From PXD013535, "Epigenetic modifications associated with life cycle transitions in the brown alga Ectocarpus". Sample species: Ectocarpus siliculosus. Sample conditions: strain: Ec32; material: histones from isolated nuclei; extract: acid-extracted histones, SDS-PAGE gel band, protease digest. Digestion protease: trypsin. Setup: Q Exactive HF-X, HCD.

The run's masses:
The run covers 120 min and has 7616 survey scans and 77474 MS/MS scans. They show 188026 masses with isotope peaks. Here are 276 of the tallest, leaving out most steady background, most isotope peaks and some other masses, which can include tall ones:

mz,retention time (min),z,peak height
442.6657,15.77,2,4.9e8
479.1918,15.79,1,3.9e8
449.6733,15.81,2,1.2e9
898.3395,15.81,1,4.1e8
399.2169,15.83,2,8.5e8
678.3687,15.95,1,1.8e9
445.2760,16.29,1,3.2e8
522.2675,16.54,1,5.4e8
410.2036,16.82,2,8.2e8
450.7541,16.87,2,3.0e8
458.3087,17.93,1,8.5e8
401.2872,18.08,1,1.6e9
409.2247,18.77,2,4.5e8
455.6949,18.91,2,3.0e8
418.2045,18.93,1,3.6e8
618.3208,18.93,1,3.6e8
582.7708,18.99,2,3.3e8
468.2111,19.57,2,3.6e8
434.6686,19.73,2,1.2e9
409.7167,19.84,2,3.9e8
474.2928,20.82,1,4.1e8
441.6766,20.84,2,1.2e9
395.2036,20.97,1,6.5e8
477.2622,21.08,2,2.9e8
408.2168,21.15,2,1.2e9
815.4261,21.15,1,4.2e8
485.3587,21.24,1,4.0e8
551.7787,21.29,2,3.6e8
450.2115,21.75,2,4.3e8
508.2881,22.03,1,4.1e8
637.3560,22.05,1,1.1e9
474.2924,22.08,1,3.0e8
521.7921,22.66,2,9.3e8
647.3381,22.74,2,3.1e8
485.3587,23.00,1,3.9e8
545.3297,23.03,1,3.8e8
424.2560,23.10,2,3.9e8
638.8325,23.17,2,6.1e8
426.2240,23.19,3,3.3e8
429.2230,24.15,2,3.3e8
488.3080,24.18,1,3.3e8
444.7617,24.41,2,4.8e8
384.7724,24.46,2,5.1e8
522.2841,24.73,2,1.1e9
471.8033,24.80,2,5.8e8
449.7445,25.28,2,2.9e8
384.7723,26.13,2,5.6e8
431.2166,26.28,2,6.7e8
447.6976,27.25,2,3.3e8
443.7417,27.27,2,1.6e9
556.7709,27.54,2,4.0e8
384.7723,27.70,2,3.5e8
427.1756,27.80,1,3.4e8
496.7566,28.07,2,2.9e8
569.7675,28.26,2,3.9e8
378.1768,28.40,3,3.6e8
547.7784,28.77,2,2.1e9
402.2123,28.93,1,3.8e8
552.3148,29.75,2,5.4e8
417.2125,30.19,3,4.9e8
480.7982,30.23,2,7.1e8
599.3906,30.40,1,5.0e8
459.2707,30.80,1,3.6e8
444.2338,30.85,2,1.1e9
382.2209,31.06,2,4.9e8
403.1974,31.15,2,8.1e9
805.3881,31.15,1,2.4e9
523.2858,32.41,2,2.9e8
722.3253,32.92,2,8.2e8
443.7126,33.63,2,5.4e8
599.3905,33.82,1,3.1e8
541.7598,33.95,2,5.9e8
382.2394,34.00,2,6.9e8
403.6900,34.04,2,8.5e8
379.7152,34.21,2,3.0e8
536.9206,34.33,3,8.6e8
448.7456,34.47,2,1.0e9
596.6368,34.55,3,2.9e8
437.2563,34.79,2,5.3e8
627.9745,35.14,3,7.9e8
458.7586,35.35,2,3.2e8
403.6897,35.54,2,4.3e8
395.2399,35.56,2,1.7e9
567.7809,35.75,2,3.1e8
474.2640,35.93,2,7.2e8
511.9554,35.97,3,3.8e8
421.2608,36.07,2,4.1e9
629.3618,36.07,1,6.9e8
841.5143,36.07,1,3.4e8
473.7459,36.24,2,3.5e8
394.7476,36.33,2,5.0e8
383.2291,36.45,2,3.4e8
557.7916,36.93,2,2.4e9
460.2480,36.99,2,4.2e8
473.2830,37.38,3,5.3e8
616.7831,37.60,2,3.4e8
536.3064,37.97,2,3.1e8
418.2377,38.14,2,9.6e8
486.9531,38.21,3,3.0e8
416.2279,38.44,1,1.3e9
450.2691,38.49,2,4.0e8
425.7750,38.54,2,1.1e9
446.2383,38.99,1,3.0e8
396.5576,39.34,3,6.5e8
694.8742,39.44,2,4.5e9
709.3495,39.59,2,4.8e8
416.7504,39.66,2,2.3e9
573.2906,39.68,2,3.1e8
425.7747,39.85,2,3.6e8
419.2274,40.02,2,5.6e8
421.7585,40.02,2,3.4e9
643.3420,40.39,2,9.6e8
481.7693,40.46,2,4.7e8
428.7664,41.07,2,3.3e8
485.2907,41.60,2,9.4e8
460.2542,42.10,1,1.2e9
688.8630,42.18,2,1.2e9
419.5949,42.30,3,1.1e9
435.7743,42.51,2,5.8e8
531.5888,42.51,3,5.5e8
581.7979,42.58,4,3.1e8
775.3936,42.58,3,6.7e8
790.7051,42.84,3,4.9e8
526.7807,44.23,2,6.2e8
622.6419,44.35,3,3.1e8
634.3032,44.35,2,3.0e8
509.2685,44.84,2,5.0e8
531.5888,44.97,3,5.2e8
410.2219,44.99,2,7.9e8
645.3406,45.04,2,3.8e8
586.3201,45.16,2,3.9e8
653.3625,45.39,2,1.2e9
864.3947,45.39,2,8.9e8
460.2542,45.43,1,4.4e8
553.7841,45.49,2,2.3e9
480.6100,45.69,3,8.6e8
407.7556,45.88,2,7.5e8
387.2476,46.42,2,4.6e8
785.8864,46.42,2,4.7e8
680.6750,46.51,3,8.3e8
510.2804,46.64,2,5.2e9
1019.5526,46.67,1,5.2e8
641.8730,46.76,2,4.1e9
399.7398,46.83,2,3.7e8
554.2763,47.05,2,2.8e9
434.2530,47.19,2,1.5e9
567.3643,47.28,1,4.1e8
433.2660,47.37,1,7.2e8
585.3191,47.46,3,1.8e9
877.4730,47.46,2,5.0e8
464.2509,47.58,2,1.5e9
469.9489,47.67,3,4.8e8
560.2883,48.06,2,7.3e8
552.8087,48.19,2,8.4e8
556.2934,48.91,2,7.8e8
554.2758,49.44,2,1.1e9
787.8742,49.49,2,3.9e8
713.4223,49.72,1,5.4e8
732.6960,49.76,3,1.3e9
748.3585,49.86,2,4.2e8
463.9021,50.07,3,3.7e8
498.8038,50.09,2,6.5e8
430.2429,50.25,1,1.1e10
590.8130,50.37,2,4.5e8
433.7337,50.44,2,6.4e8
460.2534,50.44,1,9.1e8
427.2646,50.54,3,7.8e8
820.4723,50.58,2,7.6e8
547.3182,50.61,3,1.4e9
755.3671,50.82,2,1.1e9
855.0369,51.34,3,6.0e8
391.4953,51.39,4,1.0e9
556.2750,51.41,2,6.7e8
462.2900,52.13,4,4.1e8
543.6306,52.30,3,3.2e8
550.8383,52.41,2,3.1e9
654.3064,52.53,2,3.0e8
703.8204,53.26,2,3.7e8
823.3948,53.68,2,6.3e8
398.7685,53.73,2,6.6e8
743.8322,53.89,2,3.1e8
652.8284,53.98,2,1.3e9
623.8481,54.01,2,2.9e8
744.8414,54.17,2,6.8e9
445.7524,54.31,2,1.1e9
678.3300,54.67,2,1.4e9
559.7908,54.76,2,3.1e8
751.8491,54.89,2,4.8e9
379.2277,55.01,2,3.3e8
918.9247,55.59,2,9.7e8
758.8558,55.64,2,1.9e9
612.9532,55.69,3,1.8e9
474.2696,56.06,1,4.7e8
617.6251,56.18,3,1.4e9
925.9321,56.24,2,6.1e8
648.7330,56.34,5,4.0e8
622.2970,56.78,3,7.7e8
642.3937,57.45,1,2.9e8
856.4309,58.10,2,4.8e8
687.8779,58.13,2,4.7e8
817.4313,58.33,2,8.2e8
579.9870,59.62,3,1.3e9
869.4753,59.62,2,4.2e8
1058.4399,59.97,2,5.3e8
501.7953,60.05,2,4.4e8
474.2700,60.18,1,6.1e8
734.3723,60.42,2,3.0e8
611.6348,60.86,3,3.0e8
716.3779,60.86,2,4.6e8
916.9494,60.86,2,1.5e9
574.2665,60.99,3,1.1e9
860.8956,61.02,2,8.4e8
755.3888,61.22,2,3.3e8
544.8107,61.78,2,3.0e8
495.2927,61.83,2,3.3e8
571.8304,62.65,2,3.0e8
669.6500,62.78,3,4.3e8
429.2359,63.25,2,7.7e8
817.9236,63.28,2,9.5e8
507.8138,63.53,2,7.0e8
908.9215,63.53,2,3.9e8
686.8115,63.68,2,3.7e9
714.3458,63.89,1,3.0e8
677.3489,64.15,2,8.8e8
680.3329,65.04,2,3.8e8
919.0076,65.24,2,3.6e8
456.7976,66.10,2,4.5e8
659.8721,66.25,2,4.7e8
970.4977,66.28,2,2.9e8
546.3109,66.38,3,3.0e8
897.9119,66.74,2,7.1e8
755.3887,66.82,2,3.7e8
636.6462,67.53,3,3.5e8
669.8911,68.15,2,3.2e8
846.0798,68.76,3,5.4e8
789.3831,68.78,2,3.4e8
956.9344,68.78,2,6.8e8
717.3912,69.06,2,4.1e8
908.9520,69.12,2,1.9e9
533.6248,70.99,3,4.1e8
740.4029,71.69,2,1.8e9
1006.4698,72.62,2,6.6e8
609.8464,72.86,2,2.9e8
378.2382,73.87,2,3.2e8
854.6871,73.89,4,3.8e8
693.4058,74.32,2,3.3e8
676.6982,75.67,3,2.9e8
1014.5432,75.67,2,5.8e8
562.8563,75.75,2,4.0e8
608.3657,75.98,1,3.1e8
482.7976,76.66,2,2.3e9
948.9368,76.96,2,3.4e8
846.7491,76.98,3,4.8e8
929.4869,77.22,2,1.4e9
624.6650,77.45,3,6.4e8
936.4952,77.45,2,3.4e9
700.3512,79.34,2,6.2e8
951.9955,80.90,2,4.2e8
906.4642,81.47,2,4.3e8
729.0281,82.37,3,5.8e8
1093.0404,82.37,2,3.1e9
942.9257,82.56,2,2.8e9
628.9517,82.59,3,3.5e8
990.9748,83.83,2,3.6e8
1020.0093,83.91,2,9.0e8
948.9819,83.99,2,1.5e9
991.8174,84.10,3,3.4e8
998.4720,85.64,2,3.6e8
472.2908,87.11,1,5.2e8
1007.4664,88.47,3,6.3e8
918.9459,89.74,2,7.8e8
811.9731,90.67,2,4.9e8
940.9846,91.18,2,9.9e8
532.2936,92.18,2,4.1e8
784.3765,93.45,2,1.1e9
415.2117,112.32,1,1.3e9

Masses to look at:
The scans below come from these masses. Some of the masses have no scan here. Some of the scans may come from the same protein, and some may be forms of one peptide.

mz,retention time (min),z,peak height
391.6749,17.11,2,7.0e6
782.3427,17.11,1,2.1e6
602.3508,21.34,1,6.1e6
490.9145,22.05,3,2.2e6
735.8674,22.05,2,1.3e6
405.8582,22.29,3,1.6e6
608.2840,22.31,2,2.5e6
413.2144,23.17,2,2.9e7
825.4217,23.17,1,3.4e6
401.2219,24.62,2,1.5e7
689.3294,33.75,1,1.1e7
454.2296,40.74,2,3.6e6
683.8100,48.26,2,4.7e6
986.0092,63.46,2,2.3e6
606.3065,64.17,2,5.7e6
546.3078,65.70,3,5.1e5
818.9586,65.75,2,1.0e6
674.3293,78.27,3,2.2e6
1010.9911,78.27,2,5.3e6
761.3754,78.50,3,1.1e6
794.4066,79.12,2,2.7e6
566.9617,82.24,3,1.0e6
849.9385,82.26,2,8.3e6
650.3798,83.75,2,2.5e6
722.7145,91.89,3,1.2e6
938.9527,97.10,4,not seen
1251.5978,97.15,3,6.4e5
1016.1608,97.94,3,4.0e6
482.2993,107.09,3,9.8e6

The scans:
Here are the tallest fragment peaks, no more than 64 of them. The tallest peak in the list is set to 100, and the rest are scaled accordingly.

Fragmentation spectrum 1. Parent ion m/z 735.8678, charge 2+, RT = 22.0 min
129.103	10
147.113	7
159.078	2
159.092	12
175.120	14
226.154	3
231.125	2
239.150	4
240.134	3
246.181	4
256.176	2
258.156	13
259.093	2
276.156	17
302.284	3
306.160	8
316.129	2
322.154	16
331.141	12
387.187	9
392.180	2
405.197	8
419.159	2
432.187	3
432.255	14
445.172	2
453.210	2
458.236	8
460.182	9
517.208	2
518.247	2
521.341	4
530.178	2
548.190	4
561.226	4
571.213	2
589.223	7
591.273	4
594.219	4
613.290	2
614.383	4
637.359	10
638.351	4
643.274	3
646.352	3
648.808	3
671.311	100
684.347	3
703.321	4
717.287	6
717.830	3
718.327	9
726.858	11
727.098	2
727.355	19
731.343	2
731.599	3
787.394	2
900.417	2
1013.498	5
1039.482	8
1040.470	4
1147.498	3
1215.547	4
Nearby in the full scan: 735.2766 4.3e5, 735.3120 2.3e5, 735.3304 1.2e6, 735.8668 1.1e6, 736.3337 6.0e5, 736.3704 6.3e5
Leading candidate: VRSDISEHDSVAR, probability 99%
Source protein: Mercuric reductase (Esi_0006_0185, D8LQL6)
Fragment assignments: 727.355: precursor-17(2+); 432.255: y4; 175.120: y1; 726.858: precursor-18(2+); 1039.482: b9; 458.236: b4; 1013.498: y9; 239.150: b2-17; 1215.547: y11; 648.808: b12(2+); 684.347: y6; 613.290: b11(2+); 900.417: y8; 787.394: b7; 256.176: b2

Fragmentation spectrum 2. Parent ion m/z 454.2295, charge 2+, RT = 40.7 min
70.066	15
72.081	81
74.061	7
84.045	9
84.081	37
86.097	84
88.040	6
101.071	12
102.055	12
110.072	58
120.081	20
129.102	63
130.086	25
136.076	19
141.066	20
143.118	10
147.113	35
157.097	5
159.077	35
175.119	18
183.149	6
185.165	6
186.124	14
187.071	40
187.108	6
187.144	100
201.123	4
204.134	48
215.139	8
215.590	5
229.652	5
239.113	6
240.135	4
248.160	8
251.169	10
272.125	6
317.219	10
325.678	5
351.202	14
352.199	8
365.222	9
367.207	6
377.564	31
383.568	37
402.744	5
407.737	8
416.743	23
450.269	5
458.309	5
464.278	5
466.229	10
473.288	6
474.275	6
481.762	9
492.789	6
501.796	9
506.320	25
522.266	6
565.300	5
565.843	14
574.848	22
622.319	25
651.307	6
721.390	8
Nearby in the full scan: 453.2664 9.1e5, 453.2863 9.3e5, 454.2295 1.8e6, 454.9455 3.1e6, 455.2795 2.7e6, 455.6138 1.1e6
Leading candidate: GEVGVDFGK, probability 99%
Source protein: Mercuric reductase (Esi_0006_0185, D8LQL6)
Fragment assignments: 72.081: imm. V; 129.102: y1-18; 204.134: y2; 187.071: b2; 84.081: imm. K-17; 159.077: a2; 147.113: y1; 130.086: y1-17; 622.319: y6; 120.081: imm. F; 351.202: y3; 186.124: y2-18; 102.055: imm. E; 466.229: y4; 84.045: imm. E-18; 721.390: y7; 187.108: y2-17; 88.040: imm. D; 272.125: internal GVD; 565.300: y5

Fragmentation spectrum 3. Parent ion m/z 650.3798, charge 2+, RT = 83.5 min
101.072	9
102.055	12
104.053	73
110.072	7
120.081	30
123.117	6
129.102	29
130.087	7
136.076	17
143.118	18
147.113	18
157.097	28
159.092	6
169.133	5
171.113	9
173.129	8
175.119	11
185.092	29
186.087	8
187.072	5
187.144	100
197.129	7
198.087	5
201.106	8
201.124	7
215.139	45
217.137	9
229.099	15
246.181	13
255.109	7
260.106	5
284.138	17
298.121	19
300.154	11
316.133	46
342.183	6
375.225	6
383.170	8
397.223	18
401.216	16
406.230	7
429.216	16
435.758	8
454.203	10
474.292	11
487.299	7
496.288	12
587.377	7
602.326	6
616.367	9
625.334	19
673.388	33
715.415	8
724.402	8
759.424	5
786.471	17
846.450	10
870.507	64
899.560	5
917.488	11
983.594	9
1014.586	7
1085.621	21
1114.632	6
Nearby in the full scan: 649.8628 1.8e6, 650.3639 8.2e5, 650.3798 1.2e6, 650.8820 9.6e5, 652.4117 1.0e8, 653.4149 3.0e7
Leading candidate: TIADLLGPLTGTK, probability 99%
Source protein: Mercuric reductase (Esi_0006_0185, D8LQL6)
Fragment assignments: 187.144: a2; 215.139: b2; 673.388: y7; 129.102: y1-18; 1085.621: y11; 147.113: y1; 786.471: y8; 300.154: internal IAD; 616.367: y6; 130.087: y1-17; 406.230: y4; 1014.586: y10; 197.129: b2-18; 899.560: y9
Further peaks fit a co-eluting peptide: SPMLPWIVEVK, 2+, precursor 649.86. Ions: 185.092: b2; 246.181: y2; 316.133: b3; 375.225: y3; 429.216: b4; 474.292: y4; 587.377: y5; 870.507: y7; 983.594: y8; 1114.632: y9

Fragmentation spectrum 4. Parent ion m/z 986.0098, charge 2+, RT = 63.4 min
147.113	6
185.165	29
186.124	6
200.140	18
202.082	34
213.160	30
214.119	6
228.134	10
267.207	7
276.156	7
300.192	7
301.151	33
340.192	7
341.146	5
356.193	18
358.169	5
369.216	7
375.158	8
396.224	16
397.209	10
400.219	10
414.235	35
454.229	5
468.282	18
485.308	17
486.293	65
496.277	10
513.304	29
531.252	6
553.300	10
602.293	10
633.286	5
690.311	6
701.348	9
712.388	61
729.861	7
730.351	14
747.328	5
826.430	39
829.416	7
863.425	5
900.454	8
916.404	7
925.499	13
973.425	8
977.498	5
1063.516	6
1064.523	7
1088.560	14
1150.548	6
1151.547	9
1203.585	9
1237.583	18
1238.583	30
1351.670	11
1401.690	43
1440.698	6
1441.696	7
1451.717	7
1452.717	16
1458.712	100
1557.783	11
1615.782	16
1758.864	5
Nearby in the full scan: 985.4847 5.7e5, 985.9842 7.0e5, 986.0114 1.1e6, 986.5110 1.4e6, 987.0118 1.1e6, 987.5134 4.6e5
Leading candidate: LVSNVGPTDYVNPEPLEK, probability 99%
Source protein: Mercuric reductase (Esi_0006_0185, D8LQL6)
Fragment assignments: 1458.712: y13; 486.293: y4; 712.388: y6; 1401.690: y12; 826.430: y7; 414.235: b4; 202.082: internal SN; 301.151: internal VSN; 213.160: b2; 513.304: b5; 185.165: a2; 468.282: y4-18; 485.308: a5; 396.224: b4-18; 1088.560: y9; 925.499: y8; 1557.783: y14; 602.293: y10(2+); 496.277: b5-17; 400.219: internal VSNV; 397.209: b4-17; 553.300: b6-17; 701.348: y12(2+); 1203.585: y10; 300.192: b3; 276.156: y2; 1441.696: y13-17; 729.861: y13(2+); 1440.698: y13-18; 214.119: internal NV; 147.113: y1; 186.124: internal NV-28; 690.311: internal PTDYVN; 977.498: precursor-17(2+); 341.146: internal NPE; 1758.864: y16; 358.169: internal SNVG

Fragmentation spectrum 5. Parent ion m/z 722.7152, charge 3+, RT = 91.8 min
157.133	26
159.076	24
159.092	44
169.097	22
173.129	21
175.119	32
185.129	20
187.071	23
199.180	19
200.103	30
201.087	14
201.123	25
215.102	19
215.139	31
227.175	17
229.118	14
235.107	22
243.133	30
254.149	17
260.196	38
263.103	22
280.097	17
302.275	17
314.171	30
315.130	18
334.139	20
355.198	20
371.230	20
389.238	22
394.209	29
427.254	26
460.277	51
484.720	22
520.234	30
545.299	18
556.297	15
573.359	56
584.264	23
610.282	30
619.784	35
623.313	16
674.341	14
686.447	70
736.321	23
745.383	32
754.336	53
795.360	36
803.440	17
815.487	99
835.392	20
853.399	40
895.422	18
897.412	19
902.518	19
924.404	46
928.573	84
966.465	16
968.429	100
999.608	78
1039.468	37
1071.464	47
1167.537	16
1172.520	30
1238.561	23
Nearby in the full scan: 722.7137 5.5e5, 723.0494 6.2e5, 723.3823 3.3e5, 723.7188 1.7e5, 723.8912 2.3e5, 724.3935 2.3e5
Leading candidate: APPQSEGSVDAQALEIIAELK, probability 90%; else PAPQSEGSVDAQALEIIAELK, probability 5%
The order of two neighbouring residues is in doubt.
Source protein: Mercuric reductase (Esi_0006_0185, D8LQL6)
Fragment assignments for the leading candidate: 968.429: b10; 815.487: y7; 928.573: y8; 999.608: y9; 686.447: y6; 573.359: y5; 754.336: b8; 460.277: y4; 853.399: b9; 260.196: y2; 1039.468: b11; 215.139: internal LE-28; 314.171: internal ALE; 610.282: b6; 200.103: internal AQ; 243.133: internal LE; 394.209: b4; 157.133: internal AL-28; 427.254: internal ALEI; 159.076: internal EG-28; 1238.561: b13; 736.321: b8-18; 187.071: internal EG; 169.097: b2; 389.238: y3; 185.129: internal AL; 371.230: y3-18; 835.392: b9-18; 215.102: internal VD; 199.180: internal II-28; 315.130: internal DAQ; 227.175: internal II; 1167.537: b12; 201.087: internal AE

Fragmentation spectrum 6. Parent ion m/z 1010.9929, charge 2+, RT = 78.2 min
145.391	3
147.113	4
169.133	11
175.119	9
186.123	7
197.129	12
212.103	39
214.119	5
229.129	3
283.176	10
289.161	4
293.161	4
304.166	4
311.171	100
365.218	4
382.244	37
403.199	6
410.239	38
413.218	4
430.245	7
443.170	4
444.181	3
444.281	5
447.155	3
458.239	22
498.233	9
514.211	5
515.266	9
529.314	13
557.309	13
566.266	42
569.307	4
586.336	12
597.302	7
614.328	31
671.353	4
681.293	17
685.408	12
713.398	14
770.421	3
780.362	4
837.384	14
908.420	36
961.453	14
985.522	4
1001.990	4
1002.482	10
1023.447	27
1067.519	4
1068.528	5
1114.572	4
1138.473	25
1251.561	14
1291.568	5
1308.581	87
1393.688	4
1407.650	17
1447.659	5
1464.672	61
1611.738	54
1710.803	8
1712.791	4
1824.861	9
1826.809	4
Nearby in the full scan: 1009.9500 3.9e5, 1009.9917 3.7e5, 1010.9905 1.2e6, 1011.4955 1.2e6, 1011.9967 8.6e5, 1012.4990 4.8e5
Leading candidate: VPNVFGVGLDDAGVDYNNR, probability 99%
Source protein: Mercuric reductase (Esi_0006_0185, D8LQL6)
Fragment assignments: 311.171: b3; 1308.581: y12; 1464.672: y14; 1611.738: y15; 566.266: y4; 212.103: internal PN; 410.239: b4; 382.244: a4; 908.420: y8; 614.328: b6; 1023.447: y9; 1138.473: y10; 458.239: internal PNVF; 681.293: y5; 1407.650: y13; 837.384: y7; 713.398: b7; 1251.561: y11; 961.453: y18(2+); 557.309: b5; 529.314: a5; 197.129: b2; 586.336: a6; 169.133: a2; 1002.482: precursor-17(2+); 283.176: a3; 175.119: y1; 1824.861: y17; 1710.803: y16; 186.123: internal NV-28; 597.302: b6-17; 214.119: internal NV; 304.166: internal VFG; 289.161: y2; 293.161: b3-18; 780.362: y6; 1001.990: precursor-18(2+); 770.421: b8

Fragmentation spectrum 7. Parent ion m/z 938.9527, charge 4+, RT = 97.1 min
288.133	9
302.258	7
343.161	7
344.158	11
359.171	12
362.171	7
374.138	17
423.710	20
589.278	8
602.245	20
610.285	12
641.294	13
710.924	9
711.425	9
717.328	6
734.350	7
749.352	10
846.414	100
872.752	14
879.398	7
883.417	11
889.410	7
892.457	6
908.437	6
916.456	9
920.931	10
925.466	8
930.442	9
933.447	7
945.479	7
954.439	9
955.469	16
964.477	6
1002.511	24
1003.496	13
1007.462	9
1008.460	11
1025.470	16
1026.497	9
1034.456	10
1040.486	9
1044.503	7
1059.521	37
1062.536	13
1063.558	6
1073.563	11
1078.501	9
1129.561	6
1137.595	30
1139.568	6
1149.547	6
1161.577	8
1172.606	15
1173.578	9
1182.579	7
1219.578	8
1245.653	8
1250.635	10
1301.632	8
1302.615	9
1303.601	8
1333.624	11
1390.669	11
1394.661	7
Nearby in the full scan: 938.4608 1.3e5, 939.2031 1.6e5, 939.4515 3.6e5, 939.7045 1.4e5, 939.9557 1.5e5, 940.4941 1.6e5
Leading candidate: TWAFVEYGAPEM[+15.9949]VEPAIAGSESLELGGVPC[+57.0215]TVE[+14.0157]AR, probability 30%; else anything else, probability 70%
Source protein: Polyadenylate binding protein (Esi_0023_0153, D8LJ02), if the peptide is right
Fragment assignments: 846.414: y7; 1059.521: y10; 1002.511: y9; 423.710: y7(2+); 602.245: internal PEM[+15.9949]VE; 374.138: internal PEM[+15.9949]; 1025.470: b9; 1172.606: y11; 359.171: b3; 1008.460: b9-18 M+1; 749.352: y6; 288.133: b2; 954.439: b8; 1007.462: b9-18; 879.398: b7-18; 734.350: b6; 945.479: y8

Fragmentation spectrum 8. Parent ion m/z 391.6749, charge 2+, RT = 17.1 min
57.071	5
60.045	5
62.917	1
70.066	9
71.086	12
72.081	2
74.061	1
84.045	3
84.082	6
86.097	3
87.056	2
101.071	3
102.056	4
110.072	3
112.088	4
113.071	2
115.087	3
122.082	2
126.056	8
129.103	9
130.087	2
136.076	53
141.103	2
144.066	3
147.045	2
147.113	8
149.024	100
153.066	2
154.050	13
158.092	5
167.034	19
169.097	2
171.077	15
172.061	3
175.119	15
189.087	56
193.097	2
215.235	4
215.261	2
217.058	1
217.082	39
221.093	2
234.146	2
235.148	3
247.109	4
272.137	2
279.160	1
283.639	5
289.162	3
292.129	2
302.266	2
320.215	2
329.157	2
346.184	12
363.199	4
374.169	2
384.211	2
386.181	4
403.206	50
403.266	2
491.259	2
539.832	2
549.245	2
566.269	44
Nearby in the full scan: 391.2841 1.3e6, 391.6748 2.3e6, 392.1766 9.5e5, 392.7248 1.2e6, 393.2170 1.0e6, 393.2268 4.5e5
Leading candidate: SEYGGGGR, probability 99%
Source protein: Polyadenylate binding protein (Esi_0023_0153, D8LJ02)
Fragment assignments: 189.087: a2; 136.076: imm. Y; 403.206: y5; 566.269: y6; 217.082: b2; 175.119: y1; 346.184: y4; 283.639: y6(2+); 60.045: a1; 158.092: y1-17; 112.088: imm. R-17; 102.056: imm. E; 386.181: y5-17; 289.162: y3; 84.045: imm. E-18; 329.157: y4-17; 272.137: y3-17; 221.093: internal YG; 549.245: y6-17; 193.097: internal YG-28

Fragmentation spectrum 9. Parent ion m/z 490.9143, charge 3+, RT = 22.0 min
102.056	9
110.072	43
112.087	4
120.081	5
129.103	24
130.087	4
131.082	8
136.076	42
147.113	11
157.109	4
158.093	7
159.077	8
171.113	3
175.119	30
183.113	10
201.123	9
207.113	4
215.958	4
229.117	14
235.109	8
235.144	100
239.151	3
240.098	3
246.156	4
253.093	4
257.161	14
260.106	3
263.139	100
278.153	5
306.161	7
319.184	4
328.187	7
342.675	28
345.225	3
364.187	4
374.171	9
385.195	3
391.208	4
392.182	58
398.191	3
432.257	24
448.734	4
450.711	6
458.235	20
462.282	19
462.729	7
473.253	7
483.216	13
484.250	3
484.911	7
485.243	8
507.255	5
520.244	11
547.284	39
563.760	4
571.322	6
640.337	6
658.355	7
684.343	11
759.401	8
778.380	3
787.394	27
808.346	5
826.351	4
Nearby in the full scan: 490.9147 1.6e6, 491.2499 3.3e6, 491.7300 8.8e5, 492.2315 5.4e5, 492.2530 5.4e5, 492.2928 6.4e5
The same neutral mass as scan 1, at another charge and at about the same time. Recurring here: scan 1's b4, b7, y1, y4 and y6.
Leading candidate: VRSDISEHDSVAR, probability 99%
Source protein: Mercuric reductase (Esi_0006_0185, D8LQL6)
Fragment assignments: 110.072: imm. H; 547.284: y5; 175.119: y1; 342.675: y6(2+); 787.394: b7; 432.257: y4; 458.235: b4; 520.244: b9(2+); 684.343: y6; 102.056: imm. E; 759.401: a7; 485.243: precursor-17(3+); 658.355: b6; 158.093: y1-17; 462.729: b8(2+); 484.911: precursor-18(3+); 450.711: y8(2+); 571.322: b5; 640.337: b6-18; 507.255: y9(2+); 563.760: b10(2+); 112.087: imm. R-17; 157.109: y1-18; 246.156: y2; 239.151: b2-17; 398.191: y7-18(2+); 385.195: b7-18(2+); 345.225: y3

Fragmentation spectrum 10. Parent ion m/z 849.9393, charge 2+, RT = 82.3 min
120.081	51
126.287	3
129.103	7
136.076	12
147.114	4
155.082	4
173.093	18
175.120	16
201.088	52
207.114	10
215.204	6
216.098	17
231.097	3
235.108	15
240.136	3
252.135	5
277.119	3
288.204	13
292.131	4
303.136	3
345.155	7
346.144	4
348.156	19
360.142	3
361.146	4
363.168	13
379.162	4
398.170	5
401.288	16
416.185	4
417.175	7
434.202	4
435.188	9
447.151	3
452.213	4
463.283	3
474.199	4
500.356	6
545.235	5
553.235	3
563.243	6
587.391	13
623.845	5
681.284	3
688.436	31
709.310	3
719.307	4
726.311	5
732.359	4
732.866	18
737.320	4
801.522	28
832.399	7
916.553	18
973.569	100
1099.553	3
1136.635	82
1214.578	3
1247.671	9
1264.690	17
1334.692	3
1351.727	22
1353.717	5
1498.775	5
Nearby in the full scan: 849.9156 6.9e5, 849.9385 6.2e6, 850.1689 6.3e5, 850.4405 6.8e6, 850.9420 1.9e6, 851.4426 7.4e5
Leading candidate: AEFSQYGDITSVILR, probability 99%
Source protein: Polyadenylate binding protein (Esi_0023_0153, D8LJ02)
Fragment assignments: 973.569: y9; 1136.635: y10; 201.088: b2; 120.081: imm. F; 688.436: y6; 801.522: y7; 1351.727: y12; 348.156: b3; 916.553: y8; 173.093: a2; 216.098: internal SQ; 1264.690: y11; 175.120: y1; 401.288: y3; 235.108: internal FS; 587.391: y5; 363.168: internal FSQ; 288.204: y2; 136.076: imm. Y; 207.114: internal FS-28; 435.188: b4; 1247.671: y11-17; 417.175: b4-18; 345.155: internal FSQ-18; 563.243: b5; 500.356: y4; 545.235: b5-18; 623.845: y11-18(2+); 726.311: b6; 379.162: internal SQY; 292.131: internal QY; 1334.692: y12-17; 277.119: internal EF

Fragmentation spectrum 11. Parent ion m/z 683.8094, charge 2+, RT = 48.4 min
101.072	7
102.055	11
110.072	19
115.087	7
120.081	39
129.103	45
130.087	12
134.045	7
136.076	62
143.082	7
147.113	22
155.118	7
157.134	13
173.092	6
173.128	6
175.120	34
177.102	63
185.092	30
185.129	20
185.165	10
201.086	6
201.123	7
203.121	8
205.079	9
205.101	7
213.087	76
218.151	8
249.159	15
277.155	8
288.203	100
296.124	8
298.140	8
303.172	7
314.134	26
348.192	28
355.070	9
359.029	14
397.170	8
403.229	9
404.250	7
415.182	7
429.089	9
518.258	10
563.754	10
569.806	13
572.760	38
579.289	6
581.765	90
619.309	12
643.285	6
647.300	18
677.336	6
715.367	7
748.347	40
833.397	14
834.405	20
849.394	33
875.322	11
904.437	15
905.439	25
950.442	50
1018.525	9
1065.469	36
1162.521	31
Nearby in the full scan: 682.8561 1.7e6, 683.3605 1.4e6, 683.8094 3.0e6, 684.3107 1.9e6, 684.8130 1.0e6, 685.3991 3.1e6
Leading candidate: GFPDTTTEDDIR, probability 99%
Source protein: Polyadenylate binding protein (Esi_0023_0153, D8LJ02)
Fragment assignments: 288.203: y2; 581.765: y10(2+); 213.087: internal PD; 177.102: a2; 950.442: y8; 748.347: y6; 120.081: imm. F; 572.760: y10-18(2+); 1065.469: y9; 175.120: y1; 849.394: y7; 1162.521: y10; 185.092: internal PD-28; 314.134: internal PDT; 647.300: y5; 102.055: imm. E; 518.258: y4; 403.229: y3; 296.124: internal PDT-18; 415.182: internal PDTT

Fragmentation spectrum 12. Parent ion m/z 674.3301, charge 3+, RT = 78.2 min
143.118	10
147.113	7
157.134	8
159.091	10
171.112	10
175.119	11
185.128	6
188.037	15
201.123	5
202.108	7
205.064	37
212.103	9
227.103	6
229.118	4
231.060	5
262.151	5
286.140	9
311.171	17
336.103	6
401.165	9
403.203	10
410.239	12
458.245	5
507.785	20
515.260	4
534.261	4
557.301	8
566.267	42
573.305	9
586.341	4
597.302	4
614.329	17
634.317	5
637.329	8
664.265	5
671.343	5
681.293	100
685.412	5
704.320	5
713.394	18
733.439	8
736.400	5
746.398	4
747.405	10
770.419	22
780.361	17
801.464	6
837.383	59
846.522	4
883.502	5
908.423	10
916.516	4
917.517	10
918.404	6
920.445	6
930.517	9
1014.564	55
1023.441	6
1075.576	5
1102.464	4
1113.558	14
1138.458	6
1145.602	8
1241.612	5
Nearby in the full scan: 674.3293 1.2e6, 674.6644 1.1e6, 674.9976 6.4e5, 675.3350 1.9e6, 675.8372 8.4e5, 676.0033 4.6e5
The same neutral mass as scan 6, in a different charge state and at about the same time. Recurring here: that scan's b8, y1, y4, y5, y6, y7, y8 and y9.
Leading candidate: VPNVFGVGLDDAGVDYNNR, probability 99%
Source protein: Mercuric reductase (Esi_0006_0185, D8LQL6)
Fragment assignments: 681.293: y5; 837.383: y7; 566.267: y4; 770.419: b8; 713.394: b7; 311.171: b3; 780.361: y6; 614.329: b6; 1113.558: b11; 410.239: b4; 175.119: y1; 171.112: internal GL; 403.203: y3; 908.423: y8; 143.118: internal GL-28; 401.165: internal GLDD; 286.140: internal GLD; 212.103: internal PN; 557.301: b5; 202.108: y3(2+); 1023.441: y9; 201.123: internal LD-28; 1241.612: b13; 664.265: y5-17; 883.502: b9; 231.060: internal DD; 704.320: y13(2+); 229.118: internal LD; 515.260: internal PNVFG; 597.302: b6-17

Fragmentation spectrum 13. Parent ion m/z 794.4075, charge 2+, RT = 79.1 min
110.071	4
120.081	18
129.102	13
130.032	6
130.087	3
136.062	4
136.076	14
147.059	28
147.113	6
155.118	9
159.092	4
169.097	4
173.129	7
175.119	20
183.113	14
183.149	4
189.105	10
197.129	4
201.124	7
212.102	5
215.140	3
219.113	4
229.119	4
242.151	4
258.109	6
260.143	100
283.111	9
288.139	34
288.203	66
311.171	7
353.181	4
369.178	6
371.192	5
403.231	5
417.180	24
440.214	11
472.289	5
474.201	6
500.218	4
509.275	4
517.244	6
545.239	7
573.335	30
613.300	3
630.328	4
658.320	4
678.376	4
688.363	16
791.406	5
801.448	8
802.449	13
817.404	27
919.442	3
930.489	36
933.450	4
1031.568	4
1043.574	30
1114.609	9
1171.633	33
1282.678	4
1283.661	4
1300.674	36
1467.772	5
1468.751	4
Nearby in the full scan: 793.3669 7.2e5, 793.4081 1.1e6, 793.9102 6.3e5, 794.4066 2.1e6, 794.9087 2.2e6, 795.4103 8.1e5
Leading candidate: C[+71.0371]LEGALLEDGLDIR, probability 70%; else anything else, probability 30%
Source protein: Mercuric reductase (Esi_0006_0185, D8LQL6), if the peptide is right
Fragment assignments: 260.143: a2; 288.203: y2; 1300.674: y12; 930.489: y8; 288.139: b2; 1171.633: y11; 1043.574: y9; 573.335: y5; 147.059: a1; 817.404: y7; 417.180: b3; 175.119: y1; 688.363: y6; 1114.609: y10; 545.239: b5; 201.124: internal LD-28; 517.244: a5; 258.109: internal EGA; 474.201: b4; 371.192: internal LEGA; 403.231: y3; 242.151: internal GAL; 658.320: b6; 630.328: a6; 229.119: internal LD

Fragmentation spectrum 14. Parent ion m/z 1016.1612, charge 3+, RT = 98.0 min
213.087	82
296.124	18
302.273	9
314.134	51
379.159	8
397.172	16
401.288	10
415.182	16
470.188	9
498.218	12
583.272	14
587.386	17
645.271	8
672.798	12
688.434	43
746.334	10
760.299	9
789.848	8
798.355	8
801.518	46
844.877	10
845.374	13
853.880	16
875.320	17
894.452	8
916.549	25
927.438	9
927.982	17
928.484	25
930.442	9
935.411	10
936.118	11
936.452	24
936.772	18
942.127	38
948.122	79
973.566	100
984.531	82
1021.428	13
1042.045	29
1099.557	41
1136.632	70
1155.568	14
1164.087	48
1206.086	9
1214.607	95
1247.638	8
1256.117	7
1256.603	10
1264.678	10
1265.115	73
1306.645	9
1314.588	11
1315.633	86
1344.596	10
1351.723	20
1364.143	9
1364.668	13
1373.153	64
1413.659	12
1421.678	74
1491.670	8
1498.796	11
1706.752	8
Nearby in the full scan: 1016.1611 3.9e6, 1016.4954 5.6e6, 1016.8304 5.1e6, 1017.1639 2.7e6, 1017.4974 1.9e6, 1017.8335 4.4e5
Against scan 10, this peptide measures about 1347.60 Da heavier. Recurring here: scan 10's y5, y6, y7, y8, y9, y10, y11 and y12.
Leading candidate: GFPDTTTEDDIRAEFSQYGDITSVILR, probability 99%
Source protein: Polyadenylate binding protein (Esi_0023_0153, D8LJ02)
Fragment assignments: 973.566: y9; 1214.607: y21(2+); 1315.633: y23(2+); 213.087: internal PD; 984.531: y17(2+); 948.122: y25(3+); 1421.678: y25(2+); 1265.115: y22(2+); 1136.632: y10; 1373.153: y24(2+); 314.134: internal PDT; 1164.087: y20(2+); 801.518: y7; 688.434: y6; 1099.557: y19(2+); 1042.045: y18(2+); 928.484: y16(2+) M+1; 916.549: y8; 1351.723: y12; 296.124: internal PDT-18; 927.982: y16(2+); 587.386: y5; 415.182: internal PDTT; 1155.568: y20-17(2+); 1364.668: y24-17(2+); 1498.796: y13; 1314.588: b24-18(2+); 401.288: y3; 1256.603: y22-17(2+); 1264.678: y11; 1206.086: y21-17(2+); 1364.143: y24-18(2+); 1306.645: y23-18(2+); 379.159: internal SQY; 645.271: internal PDTTTE; 1256.117: y22-18(2+)

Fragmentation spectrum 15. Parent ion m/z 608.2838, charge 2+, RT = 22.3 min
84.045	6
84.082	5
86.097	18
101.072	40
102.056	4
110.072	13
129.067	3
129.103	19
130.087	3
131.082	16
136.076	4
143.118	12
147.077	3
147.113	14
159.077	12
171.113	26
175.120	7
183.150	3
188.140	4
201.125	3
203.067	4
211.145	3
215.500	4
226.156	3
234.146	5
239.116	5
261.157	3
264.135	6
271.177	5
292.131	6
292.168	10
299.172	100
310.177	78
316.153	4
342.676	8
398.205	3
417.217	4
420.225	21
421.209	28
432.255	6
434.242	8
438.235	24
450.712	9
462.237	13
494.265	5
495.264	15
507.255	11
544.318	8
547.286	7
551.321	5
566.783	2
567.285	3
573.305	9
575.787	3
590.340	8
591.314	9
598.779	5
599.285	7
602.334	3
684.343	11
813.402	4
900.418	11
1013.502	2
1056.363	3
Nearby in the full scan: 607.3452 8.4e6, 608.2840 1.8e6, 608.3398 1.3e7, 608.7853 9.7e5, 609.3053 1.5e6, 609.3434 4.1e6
Relative to scan 1, this peptide measures about 255.17 Da lighter. The peaks in common include that scan's y1, y4, y6, y8 and y9. Shifted by that mass: scan 1's b4 to 203.067 (b2 here).
Leading candidate: SDISEHDSVAR, probability 99%
Source protein: Mercuric reductase (Esi_0006_0185, D8LQL6)
Fragment assignments: 86.097: imm. L/I; 110.072: imm. H; 684.343: y6; 507.255: y9(2+); 900.418: y8; 450.712: y8(2+); 342.676: y6(2+); 175.120: y1; 547.286: y5; 599.285: precursor-18(2+); 84.045: imm. E-18; 432.255: y4; 203.067: b2; 316.153: b3; 102.056: imm. E; 1013.502: y9

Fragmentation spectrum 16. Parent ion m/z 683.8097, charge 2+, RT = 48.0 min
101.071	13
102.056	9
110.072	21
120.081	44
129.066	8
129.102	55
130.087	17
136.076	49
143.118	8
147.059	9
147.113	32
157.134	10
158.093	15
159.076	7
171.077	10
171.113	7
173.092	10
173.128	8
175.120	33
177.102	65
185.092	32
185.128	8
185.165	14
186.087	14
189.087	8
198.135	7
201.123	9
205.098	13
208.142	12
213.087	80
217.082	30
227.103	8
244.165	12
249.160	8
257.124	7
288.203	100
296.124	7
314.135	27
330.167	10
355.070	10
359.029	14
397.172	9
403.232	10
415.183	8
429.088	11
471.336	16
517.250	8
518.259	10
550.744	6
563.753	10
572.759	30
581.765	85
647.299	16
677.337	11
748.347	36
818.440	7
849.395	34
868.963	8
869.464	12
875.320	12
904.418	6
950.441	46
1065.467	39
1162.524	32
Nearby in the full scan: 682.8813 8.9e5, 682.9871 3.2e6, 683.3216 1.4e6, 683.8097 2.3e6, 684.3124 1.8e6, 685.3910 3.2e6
The same precursor as scan 11 and at about the same time. The peaks in common include scan 11's y4, y5, y6, y7, y8, y9, y10 and y10(2+).
Leading candidate: GFPDTTTEDDIR, probability 99%
Source protein: Polyadenylate binding protein (Esi_0023_0153, D8LJ02)
Fragment assignments: 288.203: y2; 581.765: y10(2+); 213.087: internal PD; 177.102: a2; 950.441: y8; 120.081: imm. F; 1065.467: y9; 748.347: y6; 849.395: y7; 175.120: y1; 1162.524: y10; 185.092: internal PD-28; 572.759: y10-18(2+); 217.082: internal DT; 314.135: internal PDT; 647.299: y5; 158.093: y1-17; 205.098: b2; 518.259: y4; 403.232: y3; 102.056: imm. E; 189.087: internal DT-28; 415.183: internal PDTT; 296.124: internal PDT-18

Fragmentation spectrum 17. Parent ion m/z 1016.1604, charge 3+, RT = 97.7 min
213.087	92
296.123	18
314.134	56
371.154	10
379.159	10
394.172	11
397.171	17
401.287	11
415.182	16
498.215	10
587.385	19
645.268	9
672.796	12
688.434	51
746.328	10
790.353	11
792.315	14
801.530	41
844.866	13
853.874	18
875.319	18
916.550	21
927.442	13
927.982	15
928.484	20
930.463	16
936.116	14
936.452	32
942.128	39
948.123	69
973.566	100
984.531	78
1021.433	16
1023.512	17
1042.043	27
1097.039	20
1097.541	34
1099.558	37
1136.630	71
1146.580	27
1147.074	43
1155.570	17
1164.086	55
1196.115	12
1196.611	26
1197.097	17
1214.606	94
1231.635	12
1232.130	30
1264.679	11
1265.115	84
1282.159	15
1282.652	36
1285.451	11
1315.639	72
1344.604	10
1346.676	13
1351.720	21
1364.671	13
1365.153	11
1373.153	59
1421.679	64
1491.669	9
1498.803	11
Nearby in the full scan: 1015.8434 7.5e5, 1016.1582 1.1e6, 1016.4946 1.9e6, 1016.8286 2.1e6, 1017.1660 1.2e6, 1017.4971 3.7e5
The same precursor as scan 14 and at about the same time. The peaks in common include that scan's y19(2+), y20(2+), y21(2+), y22(2+), y23(2+), y24(2+), y25(2+) and y25(3+).
Leading candidate: GFPDTTTEDDIRAEFSQYGDITSVILR, probability 99%
Source protein: Polyadenylate binding protein (Esi_0023_0153, D8LJ02)
Fragment assignments: 973.566: y9; 1214.606: y21(2+); 213.087: internal PD; 1265.115: y22(2+); 984.531: y17(2+); 1315.639: y23(2+); 1136.630: y10; 948.123: y25(3+); 1421.679: y25(2+); 1373.153: y24(2+); 314.134: internal PDT; 1164.086: y20(2+); 688.434: y6; 801.530: y7; 1099.558: y19(2+); 1042.043: y18(2+); 1351.720: y12; 916.550: y8; 928.484: y16(2+) M+1; 587.385: y5; 296.123: internal PDT-18; 1155.570: y20-17(2+); 415.182: internal PDTT; 927.982: y16(2+); 1364.671: y24-17(2+); 1498.803: y13; 1264.679: y11; 401.287: y3; 379.159: internal SQY; 645.268: internal PDTTTE

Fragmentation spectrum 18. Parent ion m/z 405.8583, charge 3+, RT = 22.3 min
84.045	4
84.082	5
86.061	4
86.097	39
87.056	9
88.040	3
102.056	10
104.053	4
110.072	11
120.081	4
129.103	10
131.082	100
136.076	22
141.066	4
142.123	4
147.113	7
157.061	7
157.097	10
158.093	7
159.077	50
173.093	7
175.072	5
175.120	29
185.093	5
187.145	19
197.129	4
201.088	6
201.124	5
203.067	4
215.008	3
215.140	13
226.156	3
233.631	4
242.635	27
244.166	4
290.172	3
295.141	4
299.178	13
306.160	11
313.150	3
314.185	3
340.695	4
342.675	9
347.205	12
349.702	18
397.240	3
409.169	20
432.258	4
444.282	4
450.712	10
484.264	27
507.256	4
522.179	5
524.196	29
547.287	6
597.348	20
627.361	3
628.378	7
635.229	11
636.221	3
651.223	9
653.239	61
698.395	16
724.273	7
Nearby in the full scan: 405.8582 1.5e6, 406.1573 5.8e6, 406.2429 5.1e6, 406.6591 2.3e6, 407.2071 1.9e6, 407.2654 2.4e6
Same neutral mass as scan 15, at another charge and at about the same time. Shared peaks include that scan's b2, y1, y4, y5, y6(2+), y8(2+) and y9(2+).
Leading candidate: SDISEHDSVAR, probability 99%
Source protein: Mercuric reductase (Esi_0006_0185, D8LQL6)
Fragment assignments: 86.097: imm. L/I; 175.120: y1; 110.072: imm. H; 450.712: y8(2+); 102.056: imm. E; 342.675: y6(2+); 158.093: y1-17; 547.287: y5; 175.072: a2; 84.045: imm. E-18; 432.258: y4; 507.256: y9(2+); 203.067: b2; 88.040: imm. D

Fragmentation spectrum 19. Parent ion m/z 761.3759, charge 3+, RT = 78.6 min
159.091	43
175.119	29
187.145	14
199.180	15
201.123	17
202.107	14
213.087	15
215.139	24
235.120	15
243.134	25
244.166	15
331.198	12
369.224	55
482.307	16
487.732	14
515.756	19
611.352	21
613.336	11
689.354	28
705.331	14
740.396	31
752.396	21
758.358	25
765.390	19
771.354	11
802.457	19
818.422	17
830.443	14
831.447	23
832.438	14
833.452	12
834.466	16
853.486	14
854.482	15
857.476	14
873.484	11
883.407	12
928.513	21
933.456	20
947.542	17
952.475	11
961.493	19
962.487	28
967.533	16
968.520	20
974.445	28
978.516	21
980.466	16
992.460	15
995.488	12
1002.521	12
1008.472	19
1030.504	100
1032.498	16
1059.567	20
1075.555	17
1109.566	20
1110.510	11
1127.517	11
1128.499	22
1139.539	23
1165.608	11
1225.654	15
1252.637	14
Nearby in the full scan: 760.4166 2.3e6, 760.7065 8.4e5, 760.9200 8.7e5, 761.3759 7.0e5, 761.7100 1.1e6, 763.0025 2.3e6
Leading candidate: DTPHLTNSNFWNLEELPPR picked at isotope +2, probability 98%
Source protein: Mercuric reductase (Esi_0006_0185, D8LQL6)
Fragment assignments: 369.224: y3; 159.091: imm. W; 740.396: y6; 175.119: y1; 611.352: y5; 967.533: y8; 482.307: y4; 854.482: y7 M+1; 853.486: y7; 1127.517: b10

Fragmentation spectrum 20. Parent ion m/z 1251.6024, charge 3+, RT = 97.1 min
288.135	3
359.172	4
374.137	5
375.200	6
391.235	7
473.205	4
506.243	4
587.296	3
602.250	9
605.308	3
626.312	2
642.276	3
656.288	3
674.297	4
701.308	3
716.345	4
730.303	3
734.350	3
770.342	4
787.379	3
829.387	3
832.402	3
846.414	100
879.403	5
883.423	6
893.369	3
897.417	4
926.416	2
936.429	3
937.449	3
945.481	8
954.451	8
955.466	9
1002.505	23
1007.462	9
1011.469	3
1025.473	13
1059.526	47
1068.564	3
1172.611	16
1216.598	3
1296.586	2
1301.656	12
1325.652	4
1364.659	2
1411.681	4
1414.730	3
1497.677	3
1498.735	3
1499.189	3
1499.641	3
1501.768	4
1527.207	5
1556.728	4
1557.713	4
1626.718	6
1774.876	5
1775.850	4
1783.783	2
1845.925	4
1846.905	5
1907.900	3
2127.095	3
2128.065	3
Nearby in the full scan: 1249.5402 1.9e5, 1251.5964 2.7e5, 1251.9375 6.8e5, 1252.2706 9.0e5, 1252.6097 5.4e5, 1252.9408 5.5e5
Leading candidate: TWAFVEYGAPEM[+15.9949]VEPAIAGSESLELGGVPC[+71.0371]TVEAR, probability 65%; else anything else, probability 35%
Source protein: Polyadenylate binding protein (Esi_0023_0153, D8LJ02), if the peptide is right
Fragment assignments: 846.414: y7; 1059.526: y10; 1002.505: y9; 1172.611: y11; 1025.473: b9; 1301.656: y12; 602.250: internal PEM[+15.9949]VE; 1007.462: b9-18; 945.481: y8; 375.200: y3; 1626.718: b14; 1774.876: y17; 879.403: b7-18; 374.137: internal PEM[+15.9949]; 473.205: internal PEM[+15.9949]V; 1845.925: y18; 359.172: b3; 506.243: b4; 1501.768: y14; 716.345: b6-18; 897.417: b7; 734.350: b6; 2127.095: y21; 605.308: b5; 1497.677: b13; 1414.730: y13; 288.135: b2; 936.429: b8-18; 829.387: y7-17; 1907.900: b17; 587.296: b5-18; 1364.659: y26(2+)

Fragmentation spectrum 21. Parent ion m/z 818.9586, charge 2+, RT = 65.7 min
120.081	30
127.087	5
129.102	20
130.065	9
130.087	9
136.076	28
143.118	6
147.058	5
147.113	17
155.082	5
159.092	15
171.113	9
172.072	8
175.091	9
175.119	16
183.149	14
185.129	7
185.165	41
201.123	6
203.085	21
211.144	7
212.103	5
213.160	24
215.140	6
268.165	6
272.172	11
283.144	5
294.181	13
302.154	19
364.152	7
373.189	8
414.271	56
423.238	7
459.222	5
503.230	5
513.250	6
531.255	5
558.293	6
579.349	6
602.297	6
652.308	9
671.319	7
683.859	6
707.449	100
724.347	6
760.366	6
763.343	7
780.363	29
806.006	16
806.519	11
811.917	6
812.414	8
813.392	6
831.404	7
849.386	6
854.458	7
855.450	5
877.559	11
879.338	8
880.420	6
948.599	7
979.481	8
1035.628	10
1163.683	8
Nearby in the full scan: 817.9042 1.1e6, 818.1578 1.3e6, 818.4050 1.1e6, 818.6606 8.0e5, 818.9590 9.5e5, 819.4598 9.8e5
Leading candidate: AMVATGASAAVPPVPGLK, probability 99%
Source protein: Mercuric reductase (Esi_0006_0185, D8LQL6)
Fragment assignments: 707.449: y7; 414.271: y4; 203.085: b2; 129.102: y1-18; 302.154: b3; 147.113: y1; 294.181: internal VPP; 877.559: y9; 806.519: y8; 1035.628: y11; 175.091: a2; 171.113: internal VA; 130.087: y1-17; 1163.683: y13; 373.189: b4; 671.319: b8-18; 831.404: b10; 948.599: y10; 602.297: b7; 513.250: b6-18; 813.392: b10-18; 268.165: internal AVP; 143.118: internal VA-28; 760.366: b9; 155.082: internal PG; 531.255: b6; 127.087: internal PG-28

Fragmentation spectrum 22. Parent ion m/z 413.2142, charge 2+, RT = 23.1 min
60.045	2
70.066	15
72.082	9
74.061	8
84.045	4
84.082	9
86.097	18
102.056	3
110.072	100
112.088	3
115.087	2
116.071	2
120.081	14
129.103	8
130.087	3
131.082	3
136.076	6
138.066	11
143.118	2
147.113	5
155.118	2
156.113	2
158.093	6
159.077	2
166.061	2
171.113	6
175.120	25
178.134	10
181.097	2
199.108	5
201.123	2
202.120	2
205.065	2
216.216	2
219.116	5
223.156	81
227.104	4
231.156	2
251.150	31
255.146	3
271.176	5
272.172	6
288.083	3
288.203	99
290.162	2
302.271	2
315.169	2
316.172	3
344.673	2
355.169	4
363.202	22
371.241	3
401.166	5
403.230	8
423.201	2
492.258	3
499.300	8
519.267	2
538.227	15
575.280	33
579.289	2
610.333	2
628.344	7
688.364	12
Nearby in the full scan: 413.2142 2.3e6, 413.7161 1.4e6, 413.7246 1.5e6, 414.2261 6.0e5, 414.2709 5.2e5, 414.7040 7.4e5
Leading candidate: HIGDDIR, probability 98%
Source protein: Polyadenylate binding protein (Esi_0023_0153, D8LJ02)
Fragment assignments: 110.072: imm. H; 288.203: y2; 223.156: a2; 575.280: y5; 251.150: b2; 175.120: y1; 86.097: imm. L/I; 538.227: b5; 688.364: y6; 403.230: y3; 171.113: internal IG; 158.093: y1-17; 401.166: internal IGDD; 271.176: y2-17; 112.088: imm. R-17; 288.083: internal GDD; 423.201: b4; 290.162: b3-18; 143.118: internal IG-28

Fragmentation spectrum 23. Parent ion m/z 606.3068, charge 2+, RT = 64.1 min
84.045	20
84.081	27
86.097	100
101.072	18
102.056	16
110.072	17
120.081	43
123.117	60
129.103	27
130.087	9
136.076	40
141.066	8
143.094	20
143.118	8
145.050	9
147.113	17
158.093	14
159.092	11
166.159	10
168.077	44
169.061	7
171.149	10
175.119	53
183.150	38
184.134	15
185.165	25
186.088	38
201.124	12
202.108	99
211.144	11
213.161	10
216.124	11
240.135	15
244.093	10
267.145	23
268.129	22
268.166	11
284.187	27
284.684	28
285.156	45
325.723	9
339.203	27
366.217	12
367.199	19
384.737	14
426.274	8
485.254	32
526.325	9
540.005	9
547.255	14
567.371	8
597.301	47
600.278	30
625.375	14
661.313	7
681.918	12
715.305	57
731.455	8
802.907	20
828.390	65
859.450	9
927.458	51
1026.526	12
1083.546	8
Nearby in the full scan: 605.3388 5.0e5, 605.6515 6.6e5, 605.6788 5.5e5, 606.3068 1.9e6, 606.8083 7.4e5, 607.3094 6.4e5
Leading candidate: QGVVIDDYFR, probability 99%
Source protein: Mercuric reductase (Esi_0006_0185, D8LQL6)
Fragment assignments: 86.097: imm. L/I; 828.390: y6; 715.305: y5; 175.119: y1; 927.458: y7; 597.301: precursor-18(2+); 285.156: b3; 168.077: b2-18; 120.081: imm. F; 136.076: imm. Y; 186.088: b2; 485.254: y3; 600.278: y4; 185.165: internal VI-28; 267.145: b3-18; 268.129: b3-17; 84.045: imm. Q-17; 367.199: b4-17; 101.072: a1; 158.093: a2; 366.217: b4-18; 1026.526: y8; 213.161: internal VI; 1083.546: y9; 169.061: b2-17

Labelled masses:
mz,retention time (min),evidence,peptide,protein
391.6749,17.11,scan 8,SEYGGGGR,Polyadenylate binding protein (D8LJ02)
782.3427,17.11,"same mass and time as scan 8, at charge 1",SEYGGGGR,Polyadenylate binding protein (D8LJ02)
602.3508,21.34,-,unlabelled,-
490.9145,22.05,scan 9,VRSDISEHDSVAR,Mercuric reductase (D8LQL6)
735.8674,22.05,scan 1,VRSDISEHDSVAR,Mercuric reductase (D8LQL6)
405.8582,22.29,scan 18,SDISEHDSVAR,Mercuric reductase (D8LQL6)
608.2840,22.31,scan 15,SDISEHDSVAR,Mercuric reductase (D8LQL6)
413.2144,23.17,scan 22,HIGDDIR,Polyadenylate binding protein (D8LJ02)
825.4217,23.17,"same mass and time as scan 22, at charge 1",HIGDDIR,Polyadenylate binding protein (D8LJ02)
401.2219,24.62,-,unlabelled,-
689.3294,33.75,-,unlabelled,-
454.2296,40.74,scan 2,GEVGVDFGK,Mercuric reductase (D8LQL6)
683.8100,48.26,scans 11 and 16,GFPDTTTEDDIR,Polyadenylate binding protein (D8LJ02)
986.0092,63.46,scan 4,LVSNVGPTDYVNPEPLEK,Mercuric reductase (D8LQL6)
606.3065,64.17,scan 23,QGVVIDDYFR,Mercuric reductase (D8LQL6)
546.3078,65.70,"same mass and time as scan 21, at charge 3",AMVATGASAAVPPVPGLK,Mercuric reductase (D8LQL6)
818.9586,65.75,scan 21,AMVATGASAAVPPVPGLK,Mercuric reductase (D8LQL6)
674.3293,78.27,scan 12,VPNVFGVGLDDAGVDYNNR,Mercuric reductase (D8LQL6)
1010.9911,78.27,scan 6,VPNVFGVGLDDAGVDYNNR,Mercuric reductase (D8LQL6)
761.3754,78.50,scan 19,DTPHLTNSNFWNLEELPPR picked at isotope +2,Mercuric reductase (D8LQL6)
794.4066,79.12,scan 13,C[+71.0371]LEGALLEDGLDIR (uncertain),"Mercuric reductase (D8LQL6), if the peptide is right"
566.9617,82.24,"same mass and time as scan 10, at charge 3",AEFSQYGDITSVILR,Polyadenylate binding protein (D8LJ02)
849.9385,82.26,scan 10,AEFSQYGDITSVILR,Polyadenylate binding protein (D8LJ02)
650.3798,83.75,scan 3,TIADLLGPLTGTK,Mercuric reductase (D8LQL6)
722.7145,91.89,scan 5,APPQSEGSVDAQALEIIAELK,Mercuric reductase (D8LQL6)
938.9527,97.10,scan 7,TWAFVEYGAPEM[+15.9949]VEPAIAGSESLELGGVPC[+57.0215]TVE[+14.0157]AR (only a guess),"Polyadenylate binding protein (D8LJ02), if the peptide is right"
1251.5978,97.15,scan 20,TWAFVEYGAPEM[+15.9949]VEPAIAGSESLELGGVPC[+71.0371]TVEAR (uncertain),"Polyadenylate binding protein (D8LJ02), if the peptide is right"
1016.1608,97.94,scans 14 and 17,GFPDTTTEDDIRAEFSQYGDITSVILR,Polyadenylate binding protein (D8LJ02)
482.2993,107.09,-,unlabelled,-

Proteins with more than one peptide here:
- Scans 1, 2, 3, 4, 5, 6, 9, 12, 15, 18, 19, 21 and 23: 10 peptides of Mercuric reductase (Esi_0006_0185, D8LQL6). These scans cover residues 2-22, 27-39, 73-90, 161-169, 177-189, 223-259 and 365-393 of its 573 residues. Scan 13 may belong here too.
- Scans 8, 10, 11, 14, 16, 17 and 22: 5 peptides of Polyadenylate binding protein (Esi_0023_0153, D8LJ02). These scans cover residues 238-264, 267-273 and 316-323 of its 344 residues. Scans 7 and 20 may belong here too.